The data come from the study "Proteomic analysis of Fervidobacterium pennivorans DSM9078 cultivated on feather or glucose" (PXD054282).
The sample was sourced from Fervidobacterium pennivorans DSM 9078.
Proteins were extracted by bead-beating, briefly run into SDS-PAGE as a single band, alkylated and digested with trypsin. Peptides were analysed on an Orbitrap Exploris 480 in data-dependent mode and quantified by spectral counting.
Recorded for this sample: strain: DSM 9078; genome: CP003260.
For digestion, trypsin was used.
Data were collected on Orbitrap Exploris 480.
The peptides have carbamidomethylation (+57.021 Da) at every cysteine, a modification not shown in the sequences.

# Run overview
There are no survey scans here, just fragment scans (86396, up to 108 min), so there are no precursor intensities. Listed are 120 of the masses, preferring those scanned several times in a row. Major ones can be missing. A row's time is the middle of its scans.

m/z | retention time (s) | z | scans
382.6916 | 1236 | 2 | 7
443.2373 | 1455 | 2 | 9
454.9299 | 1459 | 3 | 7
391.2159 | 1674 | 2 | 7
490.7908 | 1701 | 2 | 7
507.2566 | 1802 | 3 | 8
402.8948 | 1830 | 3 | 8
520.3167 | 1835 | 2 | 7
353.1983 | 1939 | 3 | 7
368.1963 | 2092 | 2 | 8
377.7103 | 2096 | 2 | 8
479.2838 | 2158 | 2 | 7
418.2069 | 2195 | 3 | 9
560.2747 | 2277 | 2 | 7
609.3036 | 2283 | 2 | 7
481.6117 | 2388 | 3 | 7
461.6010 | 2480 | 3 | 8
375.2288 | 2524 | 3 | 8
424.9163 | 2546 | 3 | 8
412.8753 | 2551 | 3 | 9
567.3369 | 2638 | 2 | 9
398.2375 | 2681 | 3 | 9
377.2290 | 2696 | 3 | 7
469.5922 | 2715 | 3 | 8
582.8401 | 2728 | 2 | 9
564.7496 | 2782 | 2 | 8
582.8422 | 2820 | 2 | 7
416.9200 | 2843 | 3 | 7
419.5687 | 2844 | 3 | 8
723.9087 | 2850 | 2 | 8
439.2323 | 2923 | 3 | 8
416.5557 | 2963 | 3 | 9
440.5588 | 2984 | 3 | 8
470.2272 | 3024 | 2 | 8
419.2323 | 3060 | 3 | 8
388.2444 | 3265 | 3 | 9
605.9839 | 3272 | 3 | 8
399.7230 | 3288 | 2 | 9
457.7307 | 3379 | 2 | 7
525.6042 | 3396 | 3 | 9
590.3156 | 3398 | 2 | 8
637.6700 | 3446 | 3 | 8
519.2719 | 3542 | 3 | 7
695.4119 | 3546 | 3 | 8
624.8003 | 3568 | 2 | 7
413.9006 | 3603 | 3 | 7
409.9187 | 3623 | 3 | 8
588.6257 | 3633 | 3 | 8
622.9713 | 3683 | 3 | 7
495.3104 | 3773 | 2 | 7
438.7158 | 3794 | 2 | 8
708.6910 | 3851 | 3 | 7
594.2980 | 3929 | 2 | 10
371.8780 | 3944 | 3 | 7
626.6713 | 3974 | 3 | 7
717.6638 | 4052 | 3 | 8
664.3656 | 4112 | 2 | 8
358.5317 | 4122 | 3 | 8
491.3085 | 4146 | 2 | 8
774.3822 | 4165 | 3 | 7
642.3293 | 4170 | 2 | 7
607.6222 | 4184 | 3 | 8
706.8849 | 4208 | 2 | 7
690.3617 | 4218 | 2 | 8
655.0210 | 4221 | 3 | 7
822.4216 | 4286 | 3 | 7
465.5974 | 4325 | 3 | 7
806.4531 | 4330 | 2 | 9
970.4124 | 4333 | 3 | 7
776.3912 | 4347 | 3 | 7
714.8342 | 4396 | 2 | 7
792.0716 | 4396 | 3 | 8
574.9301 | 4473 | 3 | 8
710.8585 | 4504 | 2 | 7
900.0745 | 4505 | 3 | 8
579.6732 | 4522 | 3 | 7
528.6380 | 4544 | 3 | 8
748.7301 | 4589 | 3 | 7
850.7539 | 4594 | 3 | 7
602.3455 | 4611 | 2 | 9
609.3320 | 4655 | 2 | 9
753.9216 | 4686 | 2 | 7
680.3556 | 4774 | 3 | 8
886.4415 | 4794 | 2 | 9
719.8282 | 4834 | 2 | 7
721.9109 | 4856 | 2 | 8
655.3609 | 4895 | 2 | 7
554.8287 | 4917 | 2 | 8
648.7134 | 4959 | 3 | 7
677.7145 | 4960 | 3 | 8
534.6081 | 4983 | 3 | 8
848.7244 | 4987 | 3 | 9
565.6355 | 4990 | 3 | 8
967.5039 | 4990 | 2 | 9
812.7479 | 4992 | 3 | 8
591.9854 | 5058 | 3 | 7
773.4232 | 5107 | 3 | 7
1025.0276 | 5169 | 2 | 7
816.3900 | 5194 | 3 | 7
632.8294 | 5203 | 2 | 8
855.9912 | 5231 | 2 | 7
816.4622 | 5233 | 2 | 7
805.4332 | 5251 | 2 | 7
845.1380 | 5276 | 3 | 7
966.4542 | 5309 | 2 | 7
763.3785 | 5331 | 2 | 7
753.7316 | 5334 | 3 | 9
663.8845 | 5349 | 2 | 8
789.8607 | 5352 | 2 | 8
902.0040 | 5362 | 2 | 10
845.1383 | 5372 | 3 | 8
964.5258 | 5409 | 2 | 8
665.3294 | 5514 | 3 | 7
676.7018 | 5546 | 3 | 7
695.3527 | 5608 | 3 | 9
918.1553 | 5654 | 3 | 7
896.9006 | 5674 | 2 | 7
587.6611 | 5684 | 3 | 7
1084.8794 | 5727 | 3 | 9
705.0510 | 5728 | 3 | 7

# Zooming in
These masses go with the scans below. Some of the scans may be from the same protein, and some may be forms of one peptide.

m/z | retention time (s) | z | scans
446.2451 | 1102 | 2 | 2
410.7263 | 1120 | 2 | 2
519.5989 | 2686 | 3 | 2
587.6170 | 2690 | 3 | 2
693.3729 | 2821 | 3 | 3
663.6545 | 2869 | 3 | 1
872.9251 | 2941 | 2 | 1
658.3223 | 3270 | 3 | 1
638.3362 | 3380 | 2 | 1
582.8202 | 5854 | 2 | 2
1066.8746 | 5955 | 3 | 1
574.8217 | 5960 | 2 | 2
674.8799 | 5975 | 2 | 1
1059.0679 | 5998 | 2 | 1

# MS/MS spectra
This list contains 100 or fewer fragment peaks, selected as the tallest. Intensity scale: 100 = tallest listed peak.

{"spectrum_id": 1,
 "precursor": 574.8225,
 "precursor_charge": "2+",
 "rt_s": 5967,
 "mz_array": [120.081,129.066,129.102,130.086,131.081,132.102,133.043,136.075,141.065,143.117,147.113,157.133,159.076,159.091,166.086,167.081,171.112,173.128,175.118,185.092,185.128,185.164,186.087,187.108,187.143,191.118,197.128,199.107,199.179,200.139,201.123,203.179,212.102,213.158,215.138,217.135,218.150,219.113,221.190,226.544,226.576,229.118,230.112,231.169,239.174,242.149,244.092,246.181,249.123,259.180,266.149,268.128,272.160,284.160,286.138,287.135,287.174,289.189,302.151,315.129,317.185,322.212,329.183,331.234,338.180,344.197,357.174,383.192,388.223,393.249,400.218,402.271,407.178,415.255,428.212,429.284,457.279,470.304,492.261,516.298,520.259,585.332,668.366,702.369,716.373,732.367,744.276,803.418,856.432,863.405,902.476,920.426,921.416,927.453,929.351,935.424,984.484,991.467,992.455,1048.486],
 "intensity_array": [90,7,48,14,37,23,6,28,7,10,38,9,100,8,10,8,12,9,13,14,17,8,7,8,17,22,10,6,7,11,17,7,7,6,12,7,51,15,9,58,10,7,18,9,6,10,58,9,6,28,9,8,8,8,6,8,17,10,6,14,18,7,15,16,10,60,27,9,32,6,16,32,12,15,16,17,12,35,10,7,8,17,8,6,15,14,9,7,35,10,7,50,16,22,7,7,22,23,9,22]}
Identified fragments: y1 at 132.102, y2 at 231.169, y4 at 415.255, y5 at 516.298, b2 at 219.113, b4 at 407.178, b5 at 520.259, y2-H2O at 213.158, b7-H2O at 716.373, a2 at 191.118, a5 at 492.261, Imm-F at 120.081
Leading candidate: AFMGIITPSVL (90%)
Protein: Zn-dependent protease-like protein (Ferpe_1908, H9UEL4)

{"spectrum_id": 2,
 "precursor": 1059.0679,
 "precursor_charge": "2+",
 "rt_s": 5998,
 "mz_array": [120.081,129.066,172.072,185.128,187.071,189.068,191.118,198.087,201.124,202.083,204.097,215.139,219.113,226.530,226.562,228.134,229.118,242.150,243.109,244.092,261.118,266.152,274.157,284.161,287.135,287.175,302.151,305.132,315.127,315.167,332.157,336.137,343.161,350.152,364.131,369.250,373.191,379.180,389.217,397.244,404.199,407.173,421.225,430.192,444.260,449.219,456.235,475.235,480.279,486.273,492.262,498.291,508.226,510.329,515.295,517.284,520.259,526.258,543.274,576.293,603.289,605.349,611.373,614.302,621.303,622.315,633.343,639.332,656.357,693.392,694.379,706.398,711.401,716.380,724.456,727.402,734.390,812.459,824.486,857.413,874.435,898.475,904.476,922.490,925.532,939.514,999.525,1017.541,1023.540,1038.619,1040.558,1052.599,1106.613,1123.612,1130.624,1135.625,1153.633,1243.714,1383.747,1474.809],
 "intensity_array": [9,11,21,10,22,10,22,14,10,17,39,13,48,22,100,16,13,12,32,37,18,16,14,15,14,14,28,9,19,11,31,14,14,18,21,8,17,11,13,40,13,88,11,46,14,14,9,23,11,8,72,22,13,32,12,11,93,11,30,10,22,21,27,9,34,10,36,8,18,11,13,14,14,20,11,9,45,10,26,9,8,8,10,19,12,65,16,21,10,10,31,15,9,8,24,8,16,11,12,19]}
Relative to scan 1, this peptide measures about 968.49 Da heavier. Shared peaks include scan 1's b2, b4 and b5. Moved by the same mass: that scan's y4 to 1383.747 (y14 here).
Identified fragments: y2 at 204.097, y3 at 261.118, y4 at 332.157, y9 at 874.435, y14 at 1383.747, b2 at 219.113, b3 at 350.152, b4 at 407.173, b5 at 520.259, b6 at 633.343, b7 at 734.390, b10 at 1017.541, b11 at 1130.624, b12 at 1243.714, y2-NH3 at 187.071, y3-H2O at 243.109, y3-NH3 at 244.092, y4-NH3 at 315.127, b7-H2O at 716.380, b10-H2O at 999.525, a2 at 191.118, a4 at 379.180, a5 at 492.262, a6 at 605.349, a7 at 706.398, int. IAG at 242.150, int. PSV-H2O at 266.152, int. PSV at 284.161, int. MGI at 302.151, int. ISN at 315.167, int. FMG at 336.137, int. NLD at 343.161, int. PSVL at 397.244, int. SNLD at 430.192, int. FMGI at 449.219, int. PSVLI at 510.329, Imm-F at 120.081
Leading candidate: AFMGIITPSVLISNLDIAGNA (99%)
Protein: Zn-dependent protease-like protein (Ferpe_1908, H9UEL4)

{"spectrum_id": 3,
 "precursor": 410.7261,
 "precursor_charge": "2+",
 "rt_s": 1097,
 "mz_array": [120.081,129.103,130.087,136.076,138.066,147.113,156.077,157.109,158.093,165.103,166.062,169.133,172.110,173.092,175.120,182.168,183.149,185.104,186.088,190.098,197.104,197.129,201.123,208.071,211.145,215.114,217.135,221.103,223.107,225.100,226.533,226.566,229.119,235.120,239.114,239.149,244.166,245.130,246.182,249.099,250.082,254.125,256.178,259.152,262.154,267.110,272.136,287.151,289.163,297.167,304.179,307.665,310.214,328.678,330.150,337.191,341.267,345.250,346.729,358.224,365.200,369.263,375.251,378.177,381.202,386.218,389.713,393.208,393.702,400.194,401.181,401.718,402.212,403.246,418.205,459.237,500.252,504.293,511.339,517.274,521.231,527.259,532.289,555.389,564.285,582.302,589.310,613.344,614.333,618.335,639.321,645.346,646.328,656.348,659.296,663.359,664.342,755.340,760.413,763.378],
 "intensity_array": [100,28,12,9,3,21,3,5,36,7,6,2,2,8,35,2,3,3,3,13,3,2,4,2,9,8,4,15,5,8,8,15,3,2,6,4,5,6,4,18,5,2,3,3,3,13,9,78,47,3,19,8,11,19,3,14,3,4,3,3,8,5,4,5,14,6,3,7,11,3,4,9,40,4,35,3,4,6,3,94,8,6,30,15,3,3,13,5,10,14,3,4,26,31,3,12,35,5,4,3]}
Identified fragments: y1 at 175.120, y3 at 289.163, y4 at 418.205, y5 at 517.274, y6++ at 337.191, b2 at 304.179, b3 at 403.246, b4 at 532.289, b5 at 589.310, b6 at 646.328, y1-H2O at 157.109, y1-NH3 at 158.093, y2-NH3 at 215.114, y3-NH3 at 272.136, y4-H2O at 400.194, y4-NH3 at 401.181, y5-NH3 at 500.252, y6-NH3 at 656.348, y6-NH3++ at 328.678, b2-NH3 at 287.151, b3-NH3 at 386.218, a3 at 375.251, a4 at 504.293, a6 at 618.335, precursor-H2O++ at 401.718, precursor-NH3++ at 402.212, int. VE-CO at 201.123, int. VE at 229.119, int. RV at 256.178, Imm-F at 120.081
Leading candidate: FRVEGGR (99%)
Protein: Zn-dependent protease-like protein (Ferpe_1908, H9UEL4)

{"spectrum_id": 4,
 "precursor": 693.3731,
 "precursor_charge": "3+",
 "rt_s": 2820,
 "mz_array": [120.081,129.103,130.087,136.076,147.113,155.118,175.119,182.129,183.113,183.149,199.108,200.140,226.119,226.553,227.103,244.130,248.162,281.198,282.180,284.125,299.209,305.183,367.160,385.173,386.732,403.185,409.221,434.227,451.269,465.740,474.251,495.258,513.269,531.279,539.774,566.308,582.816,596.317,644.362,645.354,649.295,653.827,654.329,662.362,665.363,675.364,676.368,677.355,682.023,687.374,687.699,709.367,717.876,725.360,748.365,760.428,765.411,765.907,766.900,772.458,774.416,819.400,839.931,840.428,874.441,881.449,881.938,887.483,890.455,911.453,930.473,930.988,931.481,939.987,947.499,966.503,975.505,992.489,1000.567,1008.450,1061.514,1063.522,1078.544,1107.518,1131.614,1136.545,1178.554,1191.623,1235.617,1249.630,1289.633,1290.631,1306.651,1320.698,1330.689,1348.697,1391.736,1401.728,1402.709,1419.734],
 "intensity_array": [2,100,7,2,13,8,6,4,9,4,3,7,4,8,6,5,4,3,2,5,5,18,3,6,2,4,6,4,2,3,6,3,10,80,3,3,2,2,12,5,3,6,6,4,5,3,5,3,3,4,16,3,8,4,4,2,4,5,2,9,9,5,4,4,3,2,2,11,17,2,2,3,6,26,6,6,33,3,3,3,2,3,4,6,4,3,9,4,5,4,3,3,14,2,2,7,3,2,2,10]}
Identified fragments: nothing assigned
Leading candidate: no peptide assigned

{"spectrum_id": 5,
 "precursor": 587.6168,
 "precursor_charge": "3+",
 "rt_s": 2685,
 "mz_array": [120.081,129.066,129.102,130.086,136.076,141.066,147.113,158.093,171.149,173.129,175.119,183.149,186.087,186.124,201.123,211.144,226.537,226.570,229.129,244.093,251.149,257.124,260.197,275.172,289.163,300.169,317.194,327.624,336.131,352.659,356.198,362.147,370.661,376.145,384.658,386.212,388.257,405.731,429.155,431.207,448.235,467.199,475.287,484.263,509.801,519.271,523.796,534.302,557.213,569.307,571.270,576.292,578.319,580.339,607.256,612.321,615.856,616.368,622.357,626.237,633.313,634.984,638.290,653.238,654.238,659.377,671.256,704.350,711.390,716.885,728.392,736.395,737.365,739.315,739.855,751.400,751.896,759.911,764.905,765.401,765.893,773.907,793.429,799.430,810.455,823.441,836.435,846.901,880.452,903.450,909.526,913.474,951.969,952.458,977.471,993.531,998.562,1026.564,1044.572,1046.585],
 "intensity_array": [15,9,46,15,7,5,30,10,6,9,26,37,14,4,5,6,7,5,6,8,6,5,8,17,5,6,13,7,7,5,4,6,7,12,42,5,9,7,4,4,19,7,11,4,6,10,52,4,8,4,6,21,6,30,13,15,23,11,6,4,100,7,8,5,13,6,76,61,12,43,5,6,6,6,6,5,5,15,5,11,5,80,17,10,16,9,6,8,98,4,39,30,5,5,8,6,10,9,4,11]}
Identified fragments: y1 at 147.113, y3 at 275.172, y4 at 388.257, y5 at 475.287, y6 at 622.357, y7 at 736.395, y8 at 793.429, y9 at 880.452, y10 at 993.531, b4 at 429.155, b6 at 557.213, b7 at 671.256, b7++ at 336.131, b8++ at 384.658, y1-H2O at 129.102, y1-NH3 at 130.086, y2-NH3 at 201.123, b2-CH4SO at 141.066, b7-CH4SO at 607.256, b7-H2O at 653.238, b7-NH3 at 654.238, b8-NH3++ at 376.145, Imm-F at 120.081
Leading candidate: GM[Oxidation]HSGANPISGNFSLGAK (95%); or GMH[Oxidation]SGANPISGNFSLGAK (5%)
Protein: Zn-dependent protease-like protein (Ferpe_1908, H9UEL4)

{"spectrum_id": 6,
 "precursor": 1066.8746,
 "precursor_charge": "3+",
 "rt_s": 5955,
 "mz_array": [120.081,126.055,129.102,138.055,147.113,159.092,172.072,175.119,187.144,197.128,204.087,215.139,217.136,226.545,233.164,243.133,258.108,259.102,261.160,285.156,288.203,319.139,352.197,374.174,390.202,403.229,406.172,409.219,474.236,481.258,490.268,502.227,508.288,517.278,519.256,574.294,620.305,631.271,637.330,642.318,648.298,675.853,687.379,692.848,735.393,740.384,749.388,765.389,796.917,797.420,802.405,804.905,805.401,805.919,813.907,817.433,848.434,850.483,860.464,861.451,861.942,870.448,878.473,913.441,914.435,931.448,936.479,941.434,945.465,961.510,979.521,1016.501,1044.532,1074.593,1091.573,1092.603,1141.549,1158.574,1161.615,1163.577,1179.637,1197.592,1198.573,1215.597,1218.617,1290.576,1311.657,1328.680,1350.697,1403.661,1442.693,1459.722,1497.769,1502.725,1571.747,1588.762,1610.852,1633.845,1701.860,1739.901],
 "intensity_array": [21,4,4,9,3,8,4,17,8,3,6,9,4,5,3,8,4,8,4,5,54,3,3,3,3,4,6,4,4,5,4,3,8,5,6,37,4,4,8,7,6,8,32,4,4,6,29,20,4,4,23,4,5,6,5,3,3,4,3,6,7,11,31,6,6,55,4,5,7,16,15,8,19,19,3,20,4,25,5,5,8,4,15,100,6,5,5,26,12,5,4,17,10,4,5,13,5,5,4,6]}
Identified fragments: y1 at 175.119, y2 at 288.203, y3 at 403.229, y4 at 517.278, y5 at 574.294, y6 at 687.379, y7 at 802.405, y8 at 931.448, y9 at 1044.532, y10 at 1158.574, y11 at 1215.597, y12 at 1328.680, y13 at 1459.722, y14 at 1588.762, y15 at 1701.860, b2 at 215.139, b3 at 352.197, b4 at 409.219, b5 at 508.288, b6 at 637.330, b7 at 765.389, b8 at 878.473, b9 at 979.521, b9++ at 490.268, b10 at 1092.603, b11 at 1179.637, b13 at 1350.697, b13++ at 675.853, b14 at 1497.769, b14++ at 749.388, b15 at 1610.852, b16 at 1739.901, b16++ at 870.448, y8-H2O at 913.441, y10-NH3 at 1141.549, y11-H2O at 1197.592, y11-NH3 at 1198.573, y12-NH3 at 1311.657, y13-NH3 at 1442.693, y14-NH3 at 1571.747, b2-H2O at 197.128, b8-H2O at 860.464, b8-NH3 at 861.451, b9-H2O at 961.510, b9-H2O++ at 481.258, b10-H2O at 1074.593, b11-H2O at 1161.615, b14-H2O++ at 740.384, b15-H2O++ at 796.917, b15-NH3++ at 797.420, b16-NH3++ at 861.942, a2 at 187.144, a8 at 850.483, int. GN at 172.072, int. FL-CO at 233.164, int. LE at 243.133, int. EQ at 258.108, int. SGN at 259.102, int. FL at 261.160, int. LGN at 285.156, int. GNF at 319.139, int. LEM at 374.174, int. FLE at 390.202, int. SGNF at 406.172, Imm-F at 120.081
Leading candidate: ITHGVEQITISGNFLEMLGNIEDIGNDIR (99%)
Protein: Zn-dependent protease-like protein (Ferpe_1908, H9UEL4)

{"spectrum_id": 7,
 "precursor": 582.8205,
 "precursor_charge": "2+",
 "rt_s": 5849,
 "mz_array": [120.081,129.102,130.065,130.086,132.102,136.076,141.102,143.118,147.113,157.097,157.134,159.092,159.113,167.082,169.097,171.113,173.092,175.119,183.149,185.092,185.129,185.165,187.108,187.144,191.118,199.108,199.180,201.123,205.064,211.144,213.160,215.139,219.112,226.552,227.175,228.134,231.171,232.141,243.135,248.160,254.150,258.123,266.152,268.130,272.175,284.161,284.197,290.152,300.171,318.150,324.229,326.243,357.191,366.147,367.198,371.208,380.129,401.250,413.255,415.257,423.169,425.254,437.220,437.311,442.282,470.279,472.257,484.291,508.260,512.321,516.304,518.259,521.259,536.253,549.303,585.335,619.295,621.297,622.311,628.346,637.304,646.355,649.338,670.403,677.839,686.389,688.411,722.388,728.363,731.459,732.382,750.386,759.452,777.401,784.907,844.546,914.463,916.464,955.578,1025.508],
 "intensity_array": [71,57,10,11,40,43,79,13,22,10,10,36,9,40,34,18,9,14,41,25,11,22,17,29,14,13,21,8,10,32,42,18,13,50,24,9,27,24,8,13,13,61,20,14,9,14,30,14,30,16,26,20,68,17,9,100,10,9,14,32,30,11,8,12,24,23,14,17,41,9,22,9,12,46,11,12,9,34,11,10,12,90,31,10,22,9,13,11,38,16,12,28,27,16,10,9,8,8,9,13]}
Relative to scan 1, the neutral mass is about 16.00 Da heavier. Shared peaks include that scan's b2, y1, y2, y4 and y5. Shifted by that mass: scan 1's b4 to 423.169, b5 to 536.253.
Identified fragments: y1 at 132.102, y2 at 231.171, y4 at 415.257, y5 at 516.304, b2 at 219.112, b3 at 366.147, b4 at 423.169, b5 at 536.253, b6 at 649.338, b7 at 750.386, y2-H2O at 213.160, b5-CH4SO at 472.257, b7-CH4SO at 686.389, b7-H2O at 732.382, b9-H2O at 916.464, a2 at 191.118, a5 at 508.260, a7 at 722.388, Imm-F at 120.081
Leading candidate: AFM[Oxidation]GIITPSVL (99%)
Protein: Zn-dependent protease-like protein (Ferpe_1908, H9UEL4)

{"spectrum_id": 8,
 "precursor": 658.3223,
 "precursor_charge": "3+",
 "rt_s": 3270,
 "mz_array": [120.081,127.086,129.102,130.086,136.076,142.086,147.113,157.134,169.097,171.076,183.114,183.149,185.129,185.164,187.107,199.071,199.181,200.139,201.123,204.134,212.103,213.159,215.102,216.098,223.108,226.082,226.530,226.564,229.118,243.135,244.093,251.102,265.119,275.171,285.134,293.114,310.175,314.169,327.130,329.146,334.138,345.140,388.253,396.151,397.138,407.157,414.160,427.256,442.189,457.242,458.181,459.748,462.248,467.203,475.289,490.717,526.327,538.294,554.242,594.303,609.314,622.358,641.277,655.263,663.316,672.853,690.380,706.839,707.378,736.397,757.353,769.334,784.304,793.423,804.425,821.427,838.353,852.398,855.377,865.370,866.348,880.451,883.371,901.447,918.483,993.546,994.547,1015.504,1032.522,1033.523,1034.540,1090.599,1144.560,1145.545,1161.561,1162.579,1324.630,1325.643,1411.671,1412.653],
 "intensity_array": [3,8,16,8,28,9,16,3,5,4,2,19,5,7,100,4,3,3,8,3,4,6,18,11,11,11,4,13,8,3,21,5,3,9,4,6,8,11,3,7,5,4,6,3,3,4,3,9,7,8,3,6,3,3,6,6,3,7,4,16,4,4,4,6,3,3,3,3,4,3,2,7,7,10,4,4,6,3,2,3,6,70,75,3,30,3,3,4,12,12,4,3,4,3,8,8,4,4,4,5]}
Relative to scan 5, this peptide measures about 212.12 Da heavier. Shared peaks include scan 5's y3, y4, y5, y6, y7, y8, y9 and y10. Moved by the same mass, divided by the ion's charge: that scan's b4 to 641.277 (b6 here), b6 to 769.334 (b8 here), b7 to 883.371 (b9 here), b7++ to 442.189 (b9++ here), b8++ to 490.717 (b10++ here).
Identified fragments: y1 at 147.113, y3 at 275.171, y4 at 388.253, y5 at 475.289, y6 at 622.358, y7 at 736.397, y8 at 793.423, y9 at 880.451, y10 at 993.546, y11 at 1090.599, b2 at 229.118, b5 at 554.242, b6 at 641.277, b8 at 769.334, b9 at 883.371, b9++ at 442.189, b10++ at 490.717, y1-H2O at 129.102, y1-NH3 at 130.086, y2-H2O at 200.139, y12-NH3++ at 594.303, b9-H2O at 865.370, b9-NH3 at 866.348, a2 at 201.123, a9 at 855.377, int. SGA at 216.098, Imm-F at 120.081, y10 13C at 994.547
Leading candidate: VEGMHSGANPISGNFSLGAK (99%)
Protein: Zn-dependent protease-like protein (Ferpe_1908, H9UEL4)

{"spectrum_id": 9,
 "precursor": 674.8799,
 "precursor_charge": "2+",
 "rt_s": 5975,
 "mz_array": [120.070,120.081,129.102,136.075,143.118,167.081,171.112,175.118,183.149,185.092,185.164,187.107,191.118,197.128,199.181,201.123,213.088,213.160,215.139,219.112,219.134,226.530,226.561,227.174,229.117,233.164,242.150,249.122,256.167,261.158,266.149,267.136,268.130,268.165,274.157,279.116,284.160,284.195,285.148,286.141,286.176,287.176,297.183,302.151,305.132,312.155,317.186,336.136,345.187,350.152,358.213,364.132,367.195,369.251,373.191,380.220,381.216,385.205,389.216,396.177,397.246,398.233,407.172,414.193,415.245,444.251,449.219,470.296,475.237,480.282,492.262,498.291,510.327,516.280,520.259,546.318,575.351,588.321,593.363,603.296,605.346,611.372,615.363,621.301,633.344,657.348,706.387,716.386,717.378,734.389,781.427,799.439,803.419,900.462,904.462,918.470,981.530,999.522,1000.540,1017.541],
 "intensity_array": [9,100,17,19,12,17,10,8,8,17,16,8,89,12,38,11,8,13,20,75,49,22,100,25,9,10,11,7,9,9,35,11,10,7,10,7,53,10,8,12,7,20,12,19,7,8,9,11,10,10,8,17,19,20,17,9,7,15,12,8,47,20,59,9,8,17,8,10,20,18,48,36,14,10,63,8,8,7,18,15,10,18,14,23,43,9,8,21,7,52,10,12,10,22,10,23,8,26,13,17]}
Compared with scan 1, the neutral mass is about 200.11 Da heavier. Shared peaks include that scan's b2, b4 and b5. Moved by the same mass: scan 1's y4 to 615.363 (y6 here).
Identified fragments: y2 at 219.134, y6 at 615.363, b2 at 219.112, b3 at 350.152, b4 at 407.172, b5 at 520.259, b6 at 633.344, b7 at 734.389, b9 at 918.470, b10 at 1017.541, y2-H2O at 201.123, b7-H2O at 716.386, b9-H2O at 900.462, b10-H2O at 999.522, a2 at 191.118, a5 at 492.262, a6 at 605.346, int. PSV-H2O at 266.149, int. TPS-H2O at 268.130, int. PSV at 284.160, int. GII at 284.195, int. TPS at 286.141, int. MGI at 302.151, int. FMG at 336.136, int. TPSV at 385.205, int. PSVL at 397.246, int. FMGI at 449.219, int. PSVLI at 510.327, Imm-F at 120.081
Leading candidate: AFMGIITPSVLIS (99%)
Protein: Zn-dependent protease-like protein (Ferpe_1908, H9UEL4)

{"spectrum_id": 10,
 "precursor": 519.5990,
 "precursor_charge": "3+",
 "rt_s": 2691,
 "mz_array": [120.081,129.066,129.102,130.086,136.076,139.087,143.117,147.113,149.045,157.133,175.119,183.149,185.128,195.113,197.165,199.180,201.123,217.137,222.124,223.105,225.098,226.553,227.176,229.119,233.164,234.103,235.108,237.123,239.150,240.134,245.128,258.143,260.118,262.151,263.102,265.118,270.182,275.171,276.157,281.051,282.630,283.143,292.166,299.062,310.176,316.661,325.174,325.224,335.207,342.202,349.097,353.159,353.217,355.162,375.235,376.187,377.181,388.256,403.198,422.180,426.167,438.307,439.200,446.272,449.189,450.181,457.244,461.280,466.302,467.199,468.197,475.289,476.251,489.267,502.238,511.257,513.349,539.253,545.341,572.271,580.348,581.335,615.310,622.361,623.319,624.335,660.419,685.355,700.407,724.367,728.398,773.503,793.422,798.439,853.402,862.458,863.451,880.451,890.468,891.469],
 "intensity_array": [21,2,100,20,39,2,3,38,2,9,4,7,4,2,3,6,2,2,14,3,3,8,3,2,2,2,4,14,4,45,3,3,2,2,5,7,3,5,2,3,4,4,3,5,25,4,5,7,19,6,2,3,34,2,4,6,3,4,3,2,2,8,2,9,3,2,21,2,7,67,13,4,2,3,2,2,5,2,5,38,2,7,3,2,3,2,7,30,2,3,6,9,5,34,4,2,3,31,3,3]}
Compared with scan 8, the neutral mass is about 416.17 Da lighter. The peaks in common include scan 8's y1, y3, y4, y5, y6, y8 and y9. Moved by the same mass, divided by the ion's charge: that scan's b8 to 353.159 (b4 here), b9 to 467.199 (b5 here), b9++ to 234.103 (b5++ here), b10++ to 282.630 (b6++ here).
Identified fragments: y1 at 147.113, y3 at 275.171, y4 at 388.256, y5 at 475.289, y6 at 622.361, y8 at 793.422, y9 at 880.451, b2 at 225.098, b4 at 353.159, b5 at 467.199, b5++ at 234.103, b6++ at 282.630, y1-H2O at 129.102, y1-NH3 at 130.086, y2-NH3 at 201.123, y3-NH3 at 258.143, b5-H2O at 449.189, Imm-F at 120.081
Leading candidate: HSGANPISGNFSLGAK (99%)
Protein: Zn-dependent protease-like protein (Ferpe_1908, H9UEL4)

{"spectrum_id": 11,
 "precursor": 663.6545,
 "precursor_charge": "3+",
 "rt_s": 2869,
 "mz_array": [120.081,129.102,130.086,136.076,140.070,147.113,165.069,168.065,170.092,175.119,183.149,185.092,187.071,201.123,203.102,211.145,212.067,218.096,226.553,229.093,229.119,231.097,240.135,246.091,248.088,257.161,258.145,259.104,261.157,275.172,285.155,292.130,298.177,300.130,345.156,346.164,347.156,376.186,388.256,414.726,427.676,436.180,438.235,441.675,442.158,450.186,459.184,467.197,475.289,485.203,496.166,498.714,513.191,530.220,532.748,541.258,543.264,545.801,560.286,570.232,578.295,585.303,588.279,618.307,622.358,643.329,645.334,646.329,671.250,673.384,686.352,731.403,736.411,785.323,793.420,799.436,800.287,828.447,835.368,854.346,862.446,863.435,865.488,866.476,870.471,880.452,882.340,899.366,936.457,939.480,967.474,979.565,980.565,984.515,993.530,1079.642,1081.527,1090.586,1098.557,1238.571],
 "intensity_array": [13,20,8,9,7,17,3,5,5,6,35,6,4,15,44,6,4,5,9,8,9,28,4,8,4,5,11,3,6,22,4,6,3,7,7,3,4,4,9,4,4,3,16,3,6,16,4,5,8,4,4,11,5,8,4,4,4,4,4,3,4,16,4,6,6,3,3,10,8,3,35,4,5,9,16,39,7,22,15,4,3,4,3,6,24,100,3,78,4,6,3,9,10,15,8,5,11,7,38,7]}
Compared with scan 8, this peptide measures about 16.00 Da heavier. The peaks in common include that scan's y3, y4, y5, y6, y8, y9, y10 and y11. Shifted by that mass, divided by the ion's charge: that scan's b5 to 570.232, b8 to 785.323, b9 to 899.366, b9++ to 450.186, b10++ to 498.714.
Identified fragments: y1 at 147.113, y3 at 275.172, y4 at 388.256, y5 at 475.289, y6 at 622.358, y8 at 793.420, y9 at 880.452, y10 at 993.530, y11 at 1090.586, y11++ at 545.801, b2 at 229.119, b5 at 570.232, b8 at 785.323, b9 at 899.366, b9++ at 450.186, b10++ at 498.714, y1-H2O at 129.102, y1-NH3 at 130.086, y3-H2O at 257.161, y9-H2O at 862.446, y9-NH3 at 863.435, b9-CH4SO at 835.368, b9-NH3 at 882.340, b9-NH3++ at 441.675, a2 at 201.123, a3 at 258.145, int. SGN at 259.104, int. PIS at 298.177, Imm-F at 120.081
Leading candidate: VEGM[Oxidation]HSGANPISGNFSLGAK (95%)
Protein: Zn-dependent protease-like protein (Ferpe_1908, H9UEL4)

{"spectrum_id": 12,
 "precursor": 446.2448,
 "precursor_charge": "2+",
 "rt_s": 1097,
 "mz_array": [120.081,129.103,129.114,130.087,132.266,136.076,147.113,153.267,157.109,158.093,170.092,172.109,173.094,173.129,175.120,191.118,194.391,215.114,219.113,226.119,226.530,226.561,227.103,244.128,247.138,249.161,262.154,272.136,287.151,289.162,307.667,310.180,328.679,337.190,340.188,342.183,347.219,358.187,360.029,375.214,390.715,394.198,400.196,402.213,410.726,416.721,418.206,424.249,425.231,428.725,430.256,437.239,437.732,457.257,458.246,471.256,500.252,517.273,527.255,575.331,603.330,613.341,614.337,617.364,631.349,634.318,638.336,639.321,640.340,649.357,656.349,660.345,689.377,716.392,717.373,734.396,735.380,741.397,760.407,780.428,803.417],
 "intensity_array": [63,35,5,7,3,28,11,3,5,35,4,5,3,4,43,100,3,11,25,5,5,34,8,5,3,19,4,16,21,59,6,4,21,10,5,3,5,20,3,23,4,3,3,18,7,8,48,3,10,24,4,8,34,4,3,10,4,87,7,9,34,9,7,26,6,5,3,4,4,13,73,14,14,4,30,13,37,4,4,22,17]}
Relative to scan 3, the neutral mass is about 71.04 Da heavier. Recurring here: scan 3's y1, y3, y4, y5 and y6++. Moved by the same mass: scan 3's b2 to 375.214 (b3 here), b4 to 603.330 (b5 here), b5 to 660.345 (b6 here), b6 to 717.373 (b7 here).
Identified fragments: y1 at 175.120, y3 at 289.162, y4 at 418.206, y5 at 517.273, y6++ at 337.190, y7++ at 410.726, b2 at 219.113, b3 at 375.214, b5 at 603.330, b6 at 660.345, b7 at 717.373, y1-H2O at 157.109, y1-NH3 at 158.093, y2-NH3 at 215.114, y3-NH3 at 272.136, y4-H2O at 400.196, y5-NH3 at 500.252, y6-NH3 at 656.349, y6-NH3++ at 328.679, y7-NH3 at 803.417, y7-NH3++ at 402.213, b3-NH3 at 358.187, b4-NH3 at 457.257, a2 at 191.118, a3 at 347.219, a5 at 575.331, a7 at 689.377, precursor-H2O++ at 437.239, precursor-NH3++ at 437.732, Imm-F at 120.081, Imm-R at 129.114
Leading candidate: AFRVEGGR (99%)
Protein: Zn-dependent protease-like protein (Ferpe_1908, H9UEL4)

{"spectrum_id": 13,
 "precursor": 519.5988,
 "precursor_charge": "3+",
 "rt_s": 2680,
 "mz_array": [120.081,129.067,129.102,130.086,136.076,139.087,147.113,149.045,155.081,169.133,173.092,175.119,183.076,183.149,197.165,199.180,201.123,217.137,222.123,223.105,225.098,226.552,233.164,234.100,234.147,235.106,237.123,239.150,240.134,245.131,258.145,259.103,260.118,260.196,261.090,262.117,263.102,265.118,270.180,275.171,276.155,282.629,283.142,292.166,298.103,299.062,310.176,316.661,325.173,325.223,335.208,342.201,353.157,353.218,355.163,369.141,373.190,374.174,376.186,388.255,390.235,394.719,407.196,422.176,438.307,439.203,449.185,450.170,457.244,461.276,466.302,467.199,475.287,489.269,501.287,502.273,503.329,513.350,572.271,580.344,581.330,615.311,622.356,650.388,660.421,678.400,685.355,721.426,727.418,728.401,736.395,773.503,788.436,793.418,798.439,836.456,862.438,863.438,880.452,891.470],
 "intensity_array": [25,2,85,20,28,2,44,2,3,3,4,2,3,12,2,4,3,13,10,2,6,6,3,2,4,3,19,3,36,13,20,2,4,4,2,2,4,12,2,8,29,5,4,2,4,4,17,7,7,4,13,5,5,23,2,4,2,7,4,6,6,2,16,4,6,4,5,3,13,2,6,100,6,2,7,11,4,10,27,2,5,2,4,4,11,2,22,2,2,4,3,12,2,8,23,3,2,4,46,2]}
Same precursor as scan 10 and at about the same time. Recurring here: that scan's b6++, y1, y3, y4, y5, y6, y8 and y9.
Identified fragments: y1 at 147.113, y3 at 275.171, y4 at 388.255, y5 at 475.287, y6 at 622.356, y7 at 736.395, y8 at 793.418, y9 at 880.452, b2 at 225.098, b4 at 353.157, b5 at 467.199, b5++ at 234.100, b6++ at 282.629, y1-H2O at 129.102, y1-NH3 at 130.086, y2-NH3 at 201.123, y3-NH3 at 258.145, y9-H2O at 862.438, b5-H2O at 449.185, b5-NH3 at 450.170, b8-NH3++ at 374.174, a5 at 439.203, int. SGN at 259.103, int. ANP at 283.142, Imm-F at 120.081
Leading candidate: HSGANPISGNFSLGAK (99%)
Protein: Zn-dependent protease-like protein (Ferpe_1908, H9UEL4)

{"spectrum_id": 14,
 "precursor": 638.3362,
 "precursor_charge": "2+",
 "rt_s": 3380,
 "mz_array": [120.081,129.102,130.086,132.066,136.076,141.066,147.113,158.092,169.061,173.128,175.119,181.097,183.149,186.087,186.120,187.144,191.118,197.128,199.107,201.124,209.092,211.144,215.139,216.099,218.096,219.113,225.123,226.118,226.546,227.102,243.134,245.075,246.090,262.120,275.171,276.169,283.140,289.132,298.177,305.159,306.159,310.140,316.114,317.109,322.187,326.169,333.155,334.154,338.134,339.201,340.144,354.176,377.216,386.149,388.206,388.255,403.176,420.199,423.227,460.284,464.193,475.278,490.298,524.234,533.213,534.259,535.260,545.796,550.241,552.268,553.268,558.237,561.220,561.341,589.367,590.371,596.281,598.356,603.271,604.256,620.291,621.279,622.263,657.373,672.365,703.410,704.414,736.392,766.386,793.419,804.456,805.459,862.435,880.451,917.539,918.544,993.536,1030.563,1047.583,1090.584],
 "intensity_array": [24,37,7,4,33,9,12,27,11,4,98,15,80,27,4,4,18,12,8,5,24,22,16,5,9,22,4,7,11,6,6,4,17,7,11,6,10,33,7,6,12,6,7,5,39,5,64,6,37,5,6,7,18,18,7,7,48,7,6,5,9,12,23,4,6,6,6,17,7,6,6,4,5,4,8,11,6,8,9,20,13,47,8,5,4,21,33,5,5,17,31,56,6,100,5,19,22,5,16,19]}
Against scan 13, this peptide measures about 281.12 Da lighter. Shared peaks include that scan's y1, y3, y4, y7, y8 and y9. Shifted by that mass: scan 13's b5 to 186.087 (b2 here).
Identified fragments: y1 at 147.113, y3 at 275.171, y4 at 388.255, y7 at 736.392, y8 at 793.419, y9 at 880.451, y10 at 993.536, y11 at 1090.584, y11++ at 545.796, b2 at 186.087, b3 at 283.140, y1-H2O at 129.102, y1-NH3 at 130.086, y2-NH3 at 201.124, y8-H2O++ at 388.206, y9-H2O at 862.435, b2-NH3 at 169.061, a2 at 158.092, int. PIS at 298.177, Imm-F at 120.081
Leading candidate: ANPISGNFSLGAK (99%)
Protein: Zn-dependent protease-like protein (Ferpe_1908, H9UEL4)

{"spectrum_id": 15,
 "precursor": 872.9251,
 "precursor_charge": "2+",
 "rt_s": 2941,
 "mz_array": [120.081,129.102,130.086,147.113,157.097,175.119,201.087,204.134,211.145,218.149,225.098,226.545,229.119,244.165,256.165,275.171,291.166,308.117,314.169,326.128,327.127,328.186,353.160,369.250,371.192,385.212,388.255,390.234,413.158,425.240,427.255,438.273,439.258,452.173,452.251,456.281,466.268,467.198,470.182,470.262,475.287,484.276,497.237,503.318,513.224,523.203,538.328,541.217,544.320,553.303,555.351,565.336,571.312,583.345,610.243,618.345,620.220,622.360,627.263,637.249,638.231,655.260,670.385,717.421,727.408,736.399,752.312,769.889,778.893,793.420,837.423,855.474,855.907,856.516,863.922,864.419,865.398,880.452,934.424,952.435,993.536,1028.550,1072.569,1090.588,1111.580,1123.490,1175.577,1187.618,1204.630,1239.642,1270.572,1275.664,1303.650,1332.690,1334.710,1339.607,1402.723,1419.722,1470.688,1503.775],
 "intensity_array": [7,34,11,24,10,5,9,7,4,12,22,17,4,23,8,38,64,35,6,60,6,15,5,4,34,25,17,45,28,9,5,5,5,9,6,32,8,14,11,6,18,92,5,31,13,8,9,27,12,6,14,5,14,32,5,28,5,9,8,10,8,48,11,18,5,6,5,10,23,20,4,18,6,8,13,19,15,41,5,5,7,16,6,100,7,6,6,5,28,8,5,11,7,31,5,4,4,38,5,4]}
Relative to scan 5, the neutral mass is about 15.99 Da lighter. Recurring here: that scan's y3, y4, y5, y6, y7, y8, y9 and y10. Shifted by that mass: that scan's b4 to 413.158, b6 to 541.217, b7 to 655.260.
Identified fragments: y1 at 147.113, y2 at 218.149, y3 at 275.171, y4 at 388.255, y5 at 475.287, y6 at 622.360, y7 at 736.399, y8 at 793.420, y9 at 880.452, y10 at 993.536, y11 at 1090.588, y12 at 1204.630, y13 at 1275.664, y14 at 1332.690, y15 at 1419.722, y16++ at 778.893, b3 at 326.128, b4 at 413.158, b5 at 470.182, b6 at 541.217, b7 at 655.260, b8 at 752.312, b9 at 865.398, b10 at 952.435, b12 at 1123.490, b13 at 1270.572, b15 at 1470.688, y1-H2O at 129.102, y1-NH3 at 130.086, y11-H2O at 1072.569, y16-H2O++ at 769.889, b3-H2O at 308.117, b5-H2O at 452.173, b6-H2O at 523.203, b7-H2O at 637.249, b7-NH3 at 638.231, b10-H2O at 934.424, a6 at 513.224, a7 at 627.263, precursor-H2O++ at 863.922, precursor-NH3++ at 864.419, int. PI at 211.145, int. HS at 225.098, Imm-F at 120.081
Leading candidate: GMHSGANPISGNFSLGAK (99%)
Protein: Zn-dependent protease-like protein (Ferpe_1908, H9UEL4)

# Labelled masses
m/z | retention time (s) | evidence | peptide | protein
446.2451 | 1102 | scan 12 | AFRVEGGR | Zn-dependent protease-like protein (H9UEL4)
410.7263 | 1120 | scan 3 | FRVEGGR | Zn-dependent protease-like protein (H9UEL4)
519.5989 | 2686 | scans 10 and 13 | HSGANPISGNFSLGAK | Zn-dependent protease-like protein (H9UEL4)
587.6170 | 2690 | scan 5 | GM[Oxidation]HSGANPISGNFSLGAK (site uncertain) | Zn-dependent protease-like protein (H9UEL4)
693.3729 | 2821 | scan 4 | not assigned | -
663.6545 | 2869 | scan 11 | VEGM[Oxidation]HSGANPISGNFSLGAK | Zn-dependent protease-like protein (H9UEL4)
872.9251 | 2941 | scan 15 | GMHSGANPISGNFSLGAK | Zn-dependent protease-like protein (H9UEL4)
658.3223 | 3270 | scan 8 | VEGMHSGANPISGNFSLGAK | Zn-dependent protease-like protein (H9UEL4)
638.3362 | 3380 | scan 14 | ANPISGNFSLGAK | Zn-dependent protease-like protein (H9UEL4)
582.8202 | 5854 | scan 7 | AFM[Oxidation]GIITPSVL | Zn-dependent protease-like protein (H9UEL4)
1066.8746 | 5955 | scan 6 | ITHGVEQITISGNFLEMLGNIEDIGNDIR | Zn-dependent protease-like protein (H9UEL4)
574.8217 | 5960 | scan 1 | AFMGIITPSVL | Zn-dependent protease-like protein (H9UEL4)
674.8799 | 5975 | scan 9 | AFMGIITPSVLIS | Zn-dependent protease-like protein (H9UEL4)
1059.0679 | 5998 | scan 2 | AFMGIITPSVLISNLDIAGNA | Zn-dependent protease-like protein (H9UEL4)

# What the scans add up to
- Scans 1, 2, 3, 5, 6, 7, 8, 9, 10, 11, 12, 13, 14 and 15: 10 peptides of Zn-dependent protease-like protein (Ferpe_1908, H9UEL4). These scans cover residues 358-435 of its 435 residues.